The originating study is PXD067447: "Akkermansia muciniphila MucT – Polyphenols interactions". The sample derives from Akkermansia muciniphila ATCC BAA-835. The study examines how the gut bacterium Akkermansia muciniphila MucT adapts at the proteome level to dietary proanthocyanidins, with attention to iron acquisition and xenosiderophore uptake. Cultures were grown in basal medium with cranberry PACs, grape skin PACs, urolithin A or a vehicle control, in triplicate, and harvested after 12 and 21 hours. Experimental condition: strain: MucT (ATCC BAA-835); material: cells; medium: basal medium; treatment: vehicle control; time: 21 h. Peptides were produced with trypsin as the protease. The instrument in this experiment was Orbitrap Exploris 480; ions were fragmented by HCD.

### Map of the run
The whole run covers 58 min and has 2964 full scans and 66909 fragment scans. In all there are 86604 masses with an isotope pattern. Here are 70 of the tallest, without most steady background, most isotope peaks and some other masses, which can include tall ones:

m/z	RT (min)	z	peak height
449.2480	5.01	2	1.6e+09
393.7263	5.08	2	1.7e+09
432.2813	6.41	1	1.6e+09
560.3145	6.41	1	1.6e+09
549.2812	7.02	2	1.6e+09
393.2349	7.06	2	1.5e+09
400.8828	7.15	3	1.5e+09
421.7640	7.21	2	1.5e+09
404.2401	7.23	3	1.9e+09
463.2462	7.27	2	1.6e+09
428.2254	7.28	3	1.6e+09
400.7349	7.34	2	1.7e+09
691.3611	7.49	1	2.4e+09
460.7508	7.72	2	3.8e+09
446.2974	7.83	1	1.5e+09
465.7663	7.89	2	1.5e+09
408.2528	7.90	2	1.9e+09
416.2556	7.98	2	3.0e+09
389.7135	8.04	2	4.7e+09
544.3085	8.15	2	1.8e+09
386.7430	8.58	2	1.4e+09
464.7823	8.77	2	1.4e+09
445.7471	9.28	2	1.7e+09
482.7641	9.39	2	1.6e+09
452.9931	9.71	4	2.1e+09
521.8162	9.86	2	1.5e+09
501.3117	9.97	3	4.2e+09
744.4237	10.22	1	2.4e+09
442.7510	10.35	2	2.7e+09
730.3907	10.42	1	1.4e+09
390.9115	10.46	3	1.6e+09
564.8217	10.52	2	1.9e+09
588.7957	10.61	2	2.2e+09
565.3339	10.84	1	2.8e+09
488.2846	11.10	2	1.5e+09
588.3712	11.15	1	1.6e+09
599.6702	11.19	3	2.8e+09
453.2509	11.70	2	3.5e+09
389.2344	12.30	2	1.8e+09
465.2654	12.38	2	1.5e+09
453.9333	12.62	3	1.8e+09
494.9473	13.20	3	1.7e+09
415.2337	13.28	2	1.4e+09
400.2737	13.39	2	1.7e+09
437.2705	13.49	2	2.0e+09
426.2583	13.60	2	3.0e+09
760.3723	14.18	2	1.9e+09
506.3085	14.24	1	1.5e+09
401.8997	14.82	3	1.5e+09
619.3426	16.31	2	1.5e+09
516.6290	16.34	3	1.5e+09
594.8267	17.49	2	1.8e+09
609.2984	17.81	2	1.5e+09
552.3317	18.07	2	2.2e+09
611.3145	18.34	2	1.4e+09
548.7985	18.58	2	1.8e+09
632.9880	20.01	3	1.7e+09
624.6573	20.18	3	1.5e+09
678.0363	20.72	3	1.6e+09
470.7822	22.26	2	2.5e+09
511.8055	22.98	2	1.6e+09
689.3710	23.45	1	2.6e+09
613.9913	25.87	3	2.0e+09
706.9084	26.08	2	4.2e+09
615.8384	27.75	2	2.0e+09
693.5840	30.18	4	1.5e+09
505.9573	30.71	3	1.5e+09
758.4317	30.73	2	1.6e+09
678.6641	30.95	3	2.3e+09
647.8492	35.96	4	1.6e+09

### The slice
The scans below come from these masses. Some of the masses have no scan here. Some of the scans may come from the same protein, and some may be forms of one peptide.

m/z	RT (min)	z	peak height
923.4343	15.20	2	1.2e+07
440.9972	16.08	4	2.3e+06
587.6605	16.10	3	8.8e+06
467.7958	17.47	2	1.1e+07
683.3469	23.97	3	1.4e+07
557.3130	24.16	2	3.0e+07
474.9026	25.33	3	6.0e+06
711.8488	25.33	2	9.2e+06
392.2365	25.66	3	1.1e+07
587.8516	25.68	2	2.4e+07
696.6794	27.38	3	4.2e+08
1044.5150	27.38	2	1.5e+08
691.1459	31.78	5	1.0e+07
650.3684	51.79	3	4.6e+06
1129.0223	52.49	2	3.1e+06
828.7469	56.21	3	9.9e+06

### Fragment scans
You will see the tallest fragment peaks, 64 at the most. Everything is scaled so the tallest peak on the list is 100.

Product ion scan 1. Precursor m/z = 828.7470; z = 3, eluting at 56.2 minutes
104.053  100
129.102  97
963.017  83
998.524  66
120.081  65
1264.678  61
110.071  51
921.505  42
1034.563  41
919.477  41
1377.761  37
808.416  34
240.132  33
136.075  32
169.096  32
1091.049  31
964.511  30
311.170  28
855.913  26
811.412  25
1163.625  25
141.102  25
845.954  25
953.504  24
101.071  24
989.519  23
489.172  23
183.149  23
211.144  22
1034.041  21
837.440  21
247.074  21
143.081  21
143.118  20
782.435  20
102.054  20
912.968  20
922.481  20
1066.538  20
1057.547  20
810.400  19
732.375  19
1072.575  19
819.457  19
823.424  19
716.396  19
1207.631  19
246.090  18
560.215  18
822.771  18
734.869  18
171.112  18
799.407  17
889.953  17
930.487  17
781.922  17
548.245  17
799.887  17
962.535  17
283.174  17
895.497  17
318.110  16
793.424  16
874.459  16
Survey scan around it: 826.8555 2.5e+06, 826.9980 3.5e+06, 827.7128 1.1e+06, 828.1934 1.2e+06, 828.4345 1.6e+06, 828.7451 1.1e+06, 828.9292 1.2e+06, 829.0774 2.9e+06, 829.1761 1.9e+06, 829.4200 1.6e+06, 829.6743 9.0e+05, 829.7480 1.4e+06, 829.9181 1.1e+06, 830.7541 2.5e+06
ID: DGMNAASFQNAITEILEQTFRK
Assignment confidence: very high, 99%
Alternative assignments: -
Fragment annotation:
104.053: imm. M
129.102: y1-18
963.017: y16^2
998.524: y17^2
120.081: imm. F
1264.678: y10
921.505: y7
919.477: y15^2
1377.761: y11
808.416: y6
1091.049: y19^2
1163.625: y9
845.954: y14^2
101.071: imm. Q
989.519: y17-18^2
489.172: b5
1034.041: y18^2
837.440: y14-17^2
143.081: int. AA
102.054: imm. E
716.396: y12-17^2
246.090: int. MN
560.215: b6
781.922: y13^2

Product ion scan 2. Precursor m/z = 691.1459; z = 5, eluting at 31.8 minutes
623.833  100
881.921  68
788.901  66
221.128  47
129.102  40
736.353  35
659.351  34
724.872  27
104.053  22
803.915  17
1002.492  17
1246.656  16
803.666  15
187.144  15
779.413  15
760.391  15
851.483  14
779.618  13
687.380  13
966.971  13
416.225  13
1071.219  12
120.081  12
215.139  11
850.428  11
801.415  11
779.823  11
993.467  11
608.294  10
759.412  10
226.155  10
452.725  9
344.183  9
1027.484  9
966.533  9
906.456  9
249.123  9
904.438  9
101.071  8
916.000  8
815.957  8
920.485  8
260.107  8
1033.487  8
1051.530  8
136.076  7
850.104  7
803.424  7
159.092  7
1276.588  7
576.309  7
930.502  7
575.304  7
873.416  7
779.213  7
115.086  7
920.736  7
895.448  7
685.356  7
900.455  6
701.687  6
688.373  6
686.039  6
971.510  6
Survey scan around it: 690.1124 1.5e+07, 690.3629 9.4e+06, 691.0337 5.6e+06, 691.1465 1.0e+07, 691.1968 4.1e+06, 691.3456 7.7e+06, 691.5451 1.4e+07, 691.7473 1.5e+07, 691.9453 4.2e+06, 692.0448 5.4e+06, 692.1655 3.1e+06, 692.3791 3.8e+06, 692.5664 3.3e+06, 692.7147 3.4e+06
ID: GNWHLQPAEGWKTAADIGAMAPGYKNPWKEK
Assignment confidence: high, 90%
Alternative assignments: -
Fragment annotation:
623.833: y10^2
881.921: b16^2
129.102: y1-18
736.353: b6
659.351: y11^2
724.872: y12^2
104.053: imm. M
1002.492: b19^2
1246.656: y10
760.391: y13^2
687.380: y5
966.971: b18^2
416.225: y10^3
608.294: b5
452.725: b8^2
904.438: b8
101.071: imm. Q
260.107: int. GAM
1033.487: b9
136.076: imm. Y
159.092: imm. W
1276.588: b11
575.304: y9^2

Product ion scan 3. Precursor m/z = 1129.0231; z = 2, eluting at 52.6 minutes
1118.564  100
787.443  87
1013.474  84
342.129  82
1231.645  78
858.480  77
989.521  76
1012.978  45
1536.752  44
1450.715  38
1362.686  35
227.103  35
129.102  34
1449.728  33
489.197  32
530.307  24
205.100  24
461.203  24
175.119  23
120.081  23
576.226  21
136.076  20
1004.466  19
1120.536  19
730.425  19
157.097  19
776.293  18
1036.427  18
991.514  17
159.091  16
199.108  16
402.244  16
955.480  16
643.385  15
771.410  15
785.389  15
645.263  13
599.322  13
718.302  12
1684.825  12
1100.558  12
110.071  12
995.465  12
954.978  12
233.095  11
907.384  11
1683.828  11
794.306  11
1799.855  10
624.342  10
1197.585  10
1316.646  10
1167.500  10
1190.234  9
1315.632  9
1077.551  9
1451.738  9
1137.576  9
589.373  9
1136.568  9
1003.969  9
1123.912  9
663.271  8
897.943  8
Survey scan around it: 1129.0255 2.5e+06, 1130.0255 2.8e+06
ID: TMPEDFSSMLEMAGSLQNLR
Assignment confidence: very high, 99%
Alternative assignments: -
Fragment annotation:
1118.564: y10
787.443: y7
1013.474: y18^2+i
342.129: int. PED
1231.645: y11
858.480: y8
989.521: y9
1012.978: y18^2
1536.752: y14
1362.686: y12
227.103: int. PE
1449.728: y13
489.197: int. PEDF
530.307: y4
205.100: a2
175.119: y1
120.081: imm. F
1004.466: y18-17^2
730.425: y6
199.108: int. PE-28
402.244: y3
643.385: y5
1684.825: y15+i
1100.558: y10-18
233.095: b2
1683.828: y15
1003.969: y18-18^2

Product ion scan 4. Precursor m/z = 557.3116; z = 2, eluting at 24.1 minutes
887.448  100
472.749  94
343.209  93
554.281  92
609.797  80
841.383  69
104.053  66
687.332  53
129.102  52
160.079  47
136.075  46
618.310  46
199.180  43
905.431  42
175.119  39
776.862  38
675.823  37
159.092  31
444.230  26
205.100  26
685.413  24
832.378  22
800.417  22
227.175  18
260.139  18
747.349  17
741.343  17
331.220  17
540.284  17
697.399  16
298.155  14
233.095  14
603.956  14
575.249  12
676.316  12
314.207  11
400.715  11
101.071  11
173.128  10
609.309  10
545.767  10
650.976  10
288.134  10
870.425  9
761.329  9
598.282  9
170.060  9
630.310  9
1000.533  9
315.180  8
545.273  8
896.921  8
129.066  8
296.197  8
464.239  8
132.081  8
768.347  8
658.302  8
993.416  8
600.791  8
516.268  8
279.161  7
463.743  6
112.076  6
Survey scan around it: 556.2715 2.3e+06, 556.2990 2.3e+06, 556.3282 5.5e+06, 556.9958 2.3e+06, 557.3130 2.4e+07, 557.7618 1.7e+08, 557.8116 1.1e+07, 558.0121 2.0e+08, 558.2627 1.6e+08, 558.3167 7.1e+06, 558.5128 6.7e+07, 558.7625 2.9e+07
ID: LLSLGNGFHR
Assignment confidence: very high, 99%
Alternative assignments: -
Fragment annotation:
887.448: y8
687.332: y6
199.180: a2
175.119: y1
444.230: y8^2
800.417: y7
227.175: b2
314.207: b3
400.715: y7^2
870.425: y8-17
630.310: y5
1000.533: y9
296.197: b3-18
516.268: y4
Probably co-isolated: MTWKEAMDQYGSDKPERR [z=4] - b2 233.095, y2 331.220, b5 676.316, y5 685.413, b6 747.349, b8 993.416

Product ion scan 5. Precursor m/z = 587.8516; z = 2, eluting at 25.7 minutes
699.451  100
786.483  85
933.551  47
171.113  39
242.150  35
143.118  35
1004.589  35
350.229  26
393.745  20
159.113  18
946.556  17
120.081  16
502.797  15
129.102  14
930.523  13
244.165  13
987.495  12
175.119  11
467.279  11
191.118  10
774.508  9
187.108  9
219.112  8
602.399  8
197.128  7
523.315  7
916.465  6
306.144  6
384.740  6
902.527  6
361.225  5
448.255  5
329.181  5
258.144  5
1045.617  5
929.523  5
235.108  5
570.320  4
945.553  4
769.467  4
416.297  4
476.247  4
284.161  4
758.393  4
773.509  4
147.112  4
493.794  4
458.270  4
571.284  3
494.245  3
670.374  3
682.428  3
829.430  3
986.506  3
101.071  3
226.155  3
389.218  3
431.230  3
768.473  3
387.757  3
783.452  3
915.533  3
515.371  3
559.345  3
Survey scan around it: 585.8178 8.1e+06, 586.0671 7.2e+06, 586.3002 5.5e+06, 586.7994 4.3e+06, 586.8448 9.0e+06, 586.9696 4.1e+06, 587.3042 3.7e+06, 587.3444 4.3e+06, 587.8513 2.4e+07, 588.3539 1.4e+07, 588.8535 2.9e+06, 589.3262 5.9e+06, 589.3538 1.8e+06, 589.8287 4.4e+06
ID: GLAFSPSVLKR
Assignment confidence: very high, 99%
Alternative assignments: -
Fragment annotation:
699.451: y6
786.483: y7
933.551: y8
171.113: b2
242.150: b3
143.118: a2
1004.589: y9
350.229: y6^2
393.745: y7^2
159.113: int. SV-28
120.081: imm. F
502.797: y9^2
175.119: y1
467.279: y8^2
191.118: int. AF-28
187.108: int. SV
219.112: int. AF
602.399: y5
306.144: int. AFS
384.740: y7-18^2
361.225: a4
448.255: a5
235.108: int. FS
416.297: y3
476.247: b5
284.161: int. PSV
493.794: y9-18^2
458.270: y8-18^2
682.428: y6-17
389.218: b4
768.473: y7-18
915.533: y8-18
515.371: y4
559.345: y10^2

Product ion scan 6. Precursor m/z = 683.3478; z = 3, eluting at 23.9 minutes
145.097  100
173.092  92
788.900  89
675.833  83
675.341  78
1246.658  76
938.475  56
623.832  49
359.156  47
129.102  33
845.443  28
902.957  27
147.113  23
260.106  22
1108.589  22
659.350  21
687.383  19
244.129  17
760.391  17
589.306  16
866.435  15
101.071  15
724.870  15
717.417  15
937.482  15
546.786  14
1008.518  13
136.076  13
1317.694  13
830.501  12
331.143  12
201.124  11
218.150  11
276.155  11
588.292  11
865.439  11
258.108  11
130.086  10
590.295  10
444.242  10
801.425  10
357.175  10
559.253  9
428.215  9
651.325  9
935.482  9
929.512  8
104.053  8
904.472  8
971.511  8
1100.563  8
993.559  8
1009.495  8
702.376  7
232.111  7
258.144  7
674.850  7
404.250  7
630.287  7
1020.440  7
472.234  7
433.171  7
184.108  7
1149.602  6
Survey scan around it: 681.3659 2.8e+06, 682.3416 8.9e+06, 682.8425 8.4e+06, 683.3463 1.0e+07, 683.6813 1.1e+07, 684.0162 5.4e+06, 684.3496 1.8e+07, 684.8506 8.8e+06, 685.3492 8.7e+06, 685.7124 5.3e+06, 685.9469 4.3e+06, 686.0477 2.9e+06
Relative to scan 2, this peptide measures about 1403.67 Da lighter. Shared peaks include scan 2's y5, y10, y10^2, y11^2, y12^2 and y13^2.
ID: TAADIGAMAPGYKNPWKEK
Assignment confidence: very high, 99%
Alternative assignments: -
Fragment annotation:
145.097: a2
173.092: b2
788.900: y14^2
1246.658: y10
938.475: y17^2
623.832: y10^2
359.156: b4
129.102: y1-18
845.443: y15^2
902.957: y16^2
147.113: y1
659.350: y11^2
687.383: y5
244.129: b3
760.391: y13^2
724.870: y12^2
136.076: imm. Y
1317.694: y11
331.143: int. GAMA
276.155: y2
258.108: int. AAD
130.086: y1-17
801.425: y6
357.175: int. ADIG
929.512: y7
104.053: imm. M
258.144: y2-18
404.250: y3
1149.602: y9
Probably co-isolated: QMDYLKEELAK [z=2] - y2 218.150, b2 260.106, y6 717.417, y7 830.501, y8 993.559, y9 1108.589

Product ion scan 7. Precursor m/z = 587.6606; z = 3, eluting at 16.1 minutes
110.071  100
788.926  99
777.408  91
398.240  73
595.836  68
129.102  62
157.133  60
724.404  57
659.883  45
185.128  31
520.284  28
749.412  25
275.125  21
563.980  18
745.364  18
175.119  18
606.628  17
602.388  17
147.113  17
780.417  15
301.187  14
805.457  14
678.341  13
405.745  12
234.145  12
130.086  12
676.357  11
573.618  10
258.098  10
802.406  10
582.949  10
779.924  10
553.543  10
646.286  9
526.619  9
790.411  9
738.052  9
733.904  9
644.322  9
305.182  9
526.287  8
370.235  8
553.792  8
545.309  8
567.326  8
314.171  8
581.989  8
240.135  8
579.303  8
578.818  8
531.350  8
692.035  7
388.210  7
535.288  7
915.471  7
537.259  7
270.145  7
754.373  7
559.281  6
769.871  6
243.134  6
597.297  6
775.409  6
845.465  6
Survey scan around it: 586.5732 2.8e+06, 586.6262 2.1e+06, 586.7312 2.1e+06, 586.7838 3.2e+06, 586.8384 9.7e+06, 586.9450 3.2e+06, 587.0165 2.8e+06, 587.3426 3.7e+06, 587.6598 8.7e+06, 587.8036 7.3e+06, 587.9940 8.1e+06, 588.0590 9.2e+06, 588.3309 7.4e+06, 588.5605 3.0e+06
ID: ALEEKGTARPVYSLAR
Assignment confidence: very high, 99%
Alternative assignments: -
Fragment annotation:
788.926: y14^2
595.836: y11^2
157.133: a2
724.404: y13^2
659.883: y12^2
185.128: b2
749.412: b14-18^2
563.980: y15^3
175.119: y1
780.417: y14-17^2
805.457: y7
779.924: y14-18^2
526.619: y14^3+i
526.287: y14^3
567.326: y10^2
314.171: b3
581.989: precursor-17^3
845.465: y15^2

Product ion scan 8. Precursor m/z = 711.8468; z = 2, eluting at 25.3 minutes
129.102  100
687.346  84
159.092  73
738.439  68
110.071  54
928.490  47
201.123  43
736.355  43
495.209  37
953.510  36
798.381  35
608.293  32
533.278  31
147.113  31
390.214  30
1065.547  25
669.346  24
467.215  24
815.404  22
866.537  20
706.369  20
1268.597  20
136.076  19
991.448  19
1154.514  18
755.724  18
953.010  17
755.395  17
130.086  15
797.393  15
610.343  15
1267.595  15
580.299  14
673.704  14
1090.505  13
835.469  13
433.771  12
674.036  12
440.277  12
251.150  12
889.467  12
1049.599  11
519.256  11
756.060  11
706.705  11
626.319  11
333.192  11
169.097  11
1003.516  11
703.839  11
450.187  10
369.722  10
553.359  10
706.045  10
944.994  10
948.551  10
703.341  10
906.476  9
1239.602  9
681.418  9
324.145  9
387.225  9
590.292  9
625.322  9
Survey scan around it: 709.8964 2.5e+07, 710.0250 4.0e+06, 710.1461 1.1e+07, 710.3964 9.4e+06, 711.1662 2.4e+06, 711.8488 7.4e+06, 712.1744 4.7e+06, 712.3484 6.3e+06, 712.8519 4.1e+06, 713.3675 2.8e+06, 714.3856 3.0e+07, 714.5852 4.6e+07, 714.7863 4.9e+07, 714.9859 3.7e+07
ID: GNWHLQPAEGWK
Assignment confidence: very high, 99%
Alternative assignments: -
Fragment annotation:
129.102: y1-18
687.346: y6
159.092: imm. W
110.071: imm. H
928.490: y8
736.355: b6
495.209: b4
798.381: y7-17
608.293: b5
533.278: y9^2
147.113: y1
390.214: y3
1065.547: y9
467.215: a4
815.404: y7
130.086: y1-17
797.393: y7-18
580.299: a5
1090.505: b10
251.150: int. HL
519.256: y4
626.319: y10^2
333.192: y2
169.097: int. PA
703.839: precursor-17^2+i
703.341: precursor-17^2
324.145: int. WH
590.292: y5

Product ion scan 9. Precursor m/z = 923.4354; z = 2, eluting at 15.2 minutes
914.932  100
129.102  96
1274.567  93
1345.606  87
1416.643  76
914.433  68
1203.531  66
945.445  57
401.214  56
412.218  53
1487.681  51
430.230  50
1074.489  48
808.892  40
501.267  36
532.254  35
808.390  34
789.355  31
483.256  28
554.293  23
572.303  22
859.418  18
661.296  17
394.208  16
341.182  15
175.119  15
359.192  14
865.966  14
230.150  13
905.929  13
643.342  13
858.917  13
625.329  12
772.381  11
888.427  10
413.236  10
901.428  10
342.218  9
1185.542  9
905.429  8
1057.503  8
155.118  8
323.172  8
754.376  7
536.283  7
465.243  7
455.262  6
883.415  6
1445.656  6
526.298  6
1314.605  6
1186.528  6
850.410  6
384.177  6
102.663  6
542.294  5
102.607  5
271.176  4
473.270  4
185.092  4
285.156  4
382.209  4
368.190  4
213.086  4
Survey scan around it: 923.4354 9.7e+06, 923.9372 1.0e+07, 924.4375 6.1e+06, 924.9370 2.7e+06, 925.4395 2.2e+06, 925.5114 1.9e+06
ID: ETKAAAAEEGVQEMPER
Assignment confidence: very high, 99%
Alternative assignments: -
Fragment annotation:
914.932: precursor-18^2+i
1274.567: y11
1345.606: y12
1416.643: y13
914.433: precursor-18^2
1203.531: y10
945.445: y8
401.214: y3
412.218: b4-18
1487.681: y14
430.230: b4
1074.489: y9
808.892: y15^2+i
501.267: b5
532.254: y4
808.390: y15^2
789.355: y6
483.256: b5-18
554.293: b6-18
572.303: b6
859.418: y16^2+i
661.296: y5
341.182: b3-18
175.119: y1
359.192: b3
230.150: int. TK
643.342: b7
858.917: y16^2
625.329: b7-18
772.381: b8
888.427: y7
901.428: b9
754.376: b8-18
883.415: b9-18
1445.656: b14
1314.605: b13
271.176: int. KAA
473.270: a5
285.156: int. GVQ
213.086: b2-18

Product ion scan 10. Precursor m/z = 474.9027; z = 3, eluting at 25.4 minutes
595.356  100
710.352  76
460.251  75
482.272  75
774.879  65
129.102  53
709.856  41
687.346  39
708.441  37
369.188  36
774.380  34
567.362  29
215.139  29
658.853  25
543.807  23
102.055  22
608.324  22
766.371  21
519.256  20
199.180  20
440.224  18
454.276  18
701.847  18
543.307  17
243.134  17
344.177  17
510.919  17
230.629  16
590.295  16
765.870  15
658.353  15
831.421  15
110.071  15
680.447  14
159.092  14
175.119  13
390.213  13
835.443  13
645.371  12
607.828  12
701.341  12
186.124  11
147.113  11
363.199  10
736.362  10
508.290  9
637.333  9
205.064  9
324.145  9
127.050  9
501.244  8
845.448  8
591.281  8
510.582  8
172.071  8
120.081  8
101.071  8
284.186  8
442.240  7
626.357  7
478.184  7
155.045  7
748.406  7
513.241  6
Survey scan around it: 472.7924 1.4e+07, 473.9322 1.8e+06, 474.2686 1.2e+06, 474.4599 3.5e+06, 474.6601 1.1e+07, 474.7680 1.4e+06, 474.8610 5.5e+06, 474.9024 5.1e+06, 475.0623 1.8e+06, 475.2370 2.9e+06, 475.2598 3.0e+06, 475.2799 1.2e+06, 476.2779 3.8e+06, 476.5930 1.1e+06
The same neutral mass as scan 8, at another charge and at about the same time. Recurring here: that scan's y1, y3, y4, y5 and y6.
ID: GNWHLQPAEGWK
Assignment confidence: high, 90%
Alternative assignments: -
Fragment annotation:
129.102: y1-18
687.346: y6
102.055: imm. E
519.256: y4
344.177: y6^2
590.295: y5
110.071: imm. H
159.092: imm. W
390.213: y3
147.113: y1
501.244: y4-18
172.071: b2
101.071: imm. Q
478.184: b4-17
155.045: b2-17

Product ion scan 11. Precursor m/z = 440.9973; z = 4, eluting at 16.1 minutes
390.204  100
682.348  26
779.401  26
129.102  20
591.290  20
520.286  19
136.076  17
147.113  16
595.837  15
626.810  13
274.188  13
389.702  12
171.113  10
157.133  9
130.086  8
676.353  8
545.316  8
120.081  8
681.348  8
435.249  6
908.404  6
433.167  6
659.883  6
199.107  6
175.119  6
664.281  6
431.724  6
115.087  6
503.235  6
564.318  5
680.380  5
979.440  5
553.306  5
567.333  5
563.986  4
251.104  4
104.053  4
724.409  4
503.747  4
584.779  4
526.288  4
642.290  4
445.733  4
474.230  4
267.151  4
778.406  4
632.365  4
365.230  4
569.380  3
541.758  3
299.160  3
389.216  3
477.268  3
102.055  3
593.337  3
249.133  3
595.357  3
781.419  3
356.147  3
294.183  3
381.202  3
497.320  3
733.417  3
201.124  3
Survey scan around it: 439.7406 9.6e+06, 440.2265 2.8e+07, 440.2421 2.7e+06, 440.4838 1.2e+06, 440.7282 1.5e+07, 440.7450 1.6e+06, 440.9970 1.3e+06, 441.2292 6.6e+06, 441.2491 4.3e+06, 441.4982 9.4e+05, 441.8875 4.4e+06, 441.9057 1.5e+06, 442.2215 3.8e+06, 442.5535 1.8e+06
Same neutral mass as scan 7, at another charge and at about the same time. The peaks in common include scan 7's y1, y10^2, y11^2, y12^2, y13^2, y14^3 and y15^3.
ID: ALEEKGTARPVYSLAR
Assignment confidence: high, 90%
Alternative assignments: -
Fragment annotation:
136.076: imm. Y
595.837: y11^2
157.133: a2
659.883: y12^2
175.119: y1
564.318: y15^3+i
553.306: b5-18
567.333: y10^2
563.986: y15^3
724.409: y13^2
526.288: y14^3
102.055: imm. E

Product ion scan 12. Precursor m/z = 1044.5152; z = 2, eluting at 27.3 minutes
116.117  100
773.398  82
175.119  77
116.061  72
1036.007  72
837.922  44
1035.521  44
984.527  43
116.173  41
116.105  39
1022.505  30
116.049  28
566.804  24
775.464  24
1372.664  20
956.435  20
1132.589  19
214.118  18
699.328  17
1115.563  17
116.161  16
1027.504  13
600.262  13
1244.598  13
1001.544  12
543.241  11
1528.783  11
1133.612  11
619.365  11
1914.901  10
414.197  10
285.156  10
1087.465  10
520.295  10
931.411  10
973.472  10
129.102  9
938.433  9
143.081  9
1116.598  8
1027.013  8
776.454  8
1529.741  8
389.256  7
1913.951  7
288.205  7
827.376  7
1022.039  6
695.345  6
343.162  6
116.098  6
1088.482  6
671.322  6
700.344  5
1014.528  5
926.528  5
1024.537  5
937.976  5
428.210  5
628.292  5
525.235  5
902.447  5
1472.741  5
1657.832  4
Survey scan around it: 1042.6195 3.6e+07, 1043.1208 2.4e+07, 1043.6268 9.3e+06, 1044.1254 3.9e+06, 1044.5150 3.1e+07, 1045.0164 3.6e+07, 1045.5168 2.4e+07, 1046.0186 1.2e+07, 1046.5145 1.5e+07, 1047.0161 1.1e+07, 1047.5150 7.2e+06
ID: AAAAEEGVQEMPERVMTIR
Assignment confidence: very high, 99%
Alternative assignments: -
Fragment annotation:
773.398: y13^2
175.119: y1
1036.007: precursor-17^2
837.922: y14^2
1035.521: precursor-18^2
984.527: y8-17
566.804: y9^2
775.464: y6
1372.664: y11-17
956.435: b10
1132.589: y9
214.118: b3
699.328: b8
1115.563: y9-17
600.262: b7
1244.598: y10-17
1001.544: y8
543.241: b6
1528.783: y13-17
619.365: y5
414.197: b5
285.156: b4
1087.465: b11
520.295: y4
973.472: y17^2
938.433: b10-18
143.081: b2
389.256: y3
288.205: y2
827.376: b9
695.345: y11^2
343.162: int. AAAE
937.976: y16^2
525.235: b6-18
902.447: y15^2
1657.832: y14-17

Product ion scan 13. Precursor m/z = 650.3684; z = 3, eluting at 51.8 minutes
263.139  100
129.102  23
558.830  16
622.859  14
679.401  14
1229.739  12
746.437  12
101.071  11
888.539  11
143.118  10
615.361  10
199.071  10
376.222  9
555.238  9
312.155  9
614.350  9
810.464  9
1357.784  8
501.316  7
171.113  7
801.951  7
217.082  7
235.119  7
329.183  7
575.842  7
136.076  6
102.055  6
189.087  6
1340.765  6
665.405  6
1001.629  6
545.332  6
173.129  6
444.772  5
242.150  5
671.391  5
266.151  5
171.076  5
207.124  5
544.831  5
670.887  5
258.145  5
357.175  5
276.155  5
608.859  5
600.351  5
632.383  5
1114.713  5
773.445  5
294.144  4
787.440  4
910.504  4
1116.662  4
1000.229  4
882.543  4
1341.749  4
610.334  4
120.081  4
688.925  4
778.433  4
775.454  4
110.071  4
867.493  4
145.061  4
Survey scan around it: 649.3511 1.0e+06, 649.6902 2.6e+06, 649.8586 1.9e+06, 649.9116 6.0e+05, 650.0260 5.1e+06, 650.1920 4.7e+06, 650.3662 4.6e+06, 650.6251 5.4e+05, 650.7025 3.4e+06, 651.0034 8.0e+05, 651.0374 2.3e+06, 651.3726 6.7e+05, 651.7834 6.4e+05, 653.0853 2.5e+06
ID: ESLQDLLGLRLTPHLPF
Assignment confidence: very high, 99%
Alternative assignments: -
Fragment annotation:
263.139: y2
746.437: y13^2
101.071: imm. Q
143.118: int. LG-28
199.071: b2-18
376.222: y3
555.238: b5-18
312.155: b3-18
810.464: y14^2
171.113: int. LG
801.951: y14-17^2
217.082: b2
235.119: int. PH
329.183: int. SLQ
575.842: y10^2
102.055: a1
189.087: a2
242.150: int. LQ
207.124: int. PH-28
357.175: int. LQD
632.383: y11^2
787.440: b14^2
610.334: y5
120.081: imm. F
688.925: y12^2
778.433: b14-18^2
110.071: imm. H

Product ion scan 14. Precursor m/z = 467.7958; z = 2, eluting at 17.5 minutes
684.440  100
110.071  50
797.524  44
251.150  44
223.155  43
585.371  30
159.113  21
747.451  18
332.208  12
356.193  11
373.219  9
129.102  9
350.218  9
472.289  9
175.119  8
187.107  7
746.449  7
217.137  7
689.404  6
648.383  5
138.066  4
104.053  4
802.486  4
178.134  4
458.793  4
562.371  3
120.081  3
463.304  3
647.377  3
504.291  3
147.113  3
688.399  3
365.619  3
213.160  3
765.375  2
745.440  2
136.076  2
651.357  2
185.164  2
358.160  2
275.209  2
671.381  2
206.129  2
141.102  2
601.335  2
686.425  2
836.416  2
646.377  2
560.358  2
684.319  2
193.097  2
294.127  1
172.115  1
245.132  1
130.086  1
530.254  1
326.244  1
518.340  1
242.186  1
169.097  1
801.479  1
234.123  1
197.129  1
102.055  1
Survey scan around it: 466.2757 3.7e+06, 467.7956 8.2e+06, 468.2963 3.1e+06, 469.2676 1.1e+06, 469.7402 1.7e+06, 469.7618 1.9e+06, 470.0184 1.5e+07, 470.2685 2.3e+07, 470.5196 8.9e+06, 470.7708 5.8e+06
ID: HLVLVPTR
Assignment confidence: very high, 99%
Alternative assignments: -
Fragment annotation:
684.440: y6
110.071: imm. H
797.524: y7
251.150: b2
223.155: a2
585.371: y5
332.208: b3-18
356.193: y3-17
373.219: y3
350.218: b3
472.289: y4
175.119: y1
458.793: precursor-18^2
562.371: b5
463.304: b4
213.160: int. LV
185.164: int. LV-28
326.244: int. LVL
197.129: int. VP

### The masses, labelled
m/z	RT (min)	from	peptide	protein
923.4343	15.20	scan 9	ETKAAAAEEGVQEMPER	TonB-dependent receptor (B2UMW9)
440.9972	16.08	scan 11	ALEEKGTARPVYSLAR	ATP-dependent nuclease subunit B-like protein (B2ULJ6)
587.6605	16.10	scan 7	ALEEKGTARPVYSLAR	ATP-dependent nuclease subunit B-like protein (B2ULJ6)
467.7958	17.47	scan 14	HLVLVPTR	ATP-dependent nuclease subunit B-like protein (B2ULJ6)
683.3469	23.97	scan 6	TAADIGAMAPGYKNPWKEK	ATP-dependent nuclease subunit B-like protein (B2ULJ6)
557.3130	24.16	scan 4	LLSLGNGFHR	ATP-dependent nuclease subunit B-like protein (B2ULJ6)
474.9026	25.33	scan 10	GNWHLQPAEGWK	ATP-dependent nuclease subunit B-like protein (B2ULJ6)
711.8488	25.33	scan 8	GNWHLQPAEGWK	ATP-dependent nuclease subunit B-like protein (B2ULJ6)
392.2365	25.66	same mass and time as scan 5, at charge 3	GLAFSPSVLKR	ATP-dependent nuclease subunit B-like protein (B2ULJ6)
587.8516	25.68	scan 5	GLAFSPSVLKR	ATP-dependent nuclease subunit B-like protein (B2ULJ6)
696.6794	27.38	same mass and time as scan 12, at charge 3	AAAAEEGVQEMPERVMTIR	TonB-dependent receptor (B2UMW9)
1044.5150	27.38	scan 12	AAAAEEGVQEMPERVMTIR	TonB-dependent receptor (B2UMW9)
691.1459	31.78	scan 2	GNWHLQPAEGWKTAADIGAMAPGYKNPWKEK	ATP-dependent nuclease subunit B-like protein (B2ULJ6)
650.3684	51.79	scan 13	ESLQDLLGLRLTPHLPF	ATP-dependent nuclease subunit B-like protein (B2ULJ6)
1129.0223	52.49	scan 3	TMPEDFSSMLEMAGSLQNLR	ATP-dependent nuclease subunit B-like protein (B2ULJ6)
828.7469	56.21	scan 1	DGMNAASFQNAITEILEQTFRK	ATP-dependent nuclease subunit B-like protein (B2ULJ6)

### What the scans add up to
- Scans 1, 2, 3, 4, 5, 6, 7, 8, 10, 11, 13 and 14: 10 peptides of ATP-dependent nuclease subunit B-like protein (Amuc_1562, B2ULJ6). These scans cover residues 20-37, 105-124, 330-345, 606-647, 700-721 and 941-957 of its 957 residues.
- Scans 9 and 12: 2 peptides of TonB-dependent receptor (Amuc_0336, B2UMW9). These scans cover residues 37-58 of its 740 residues.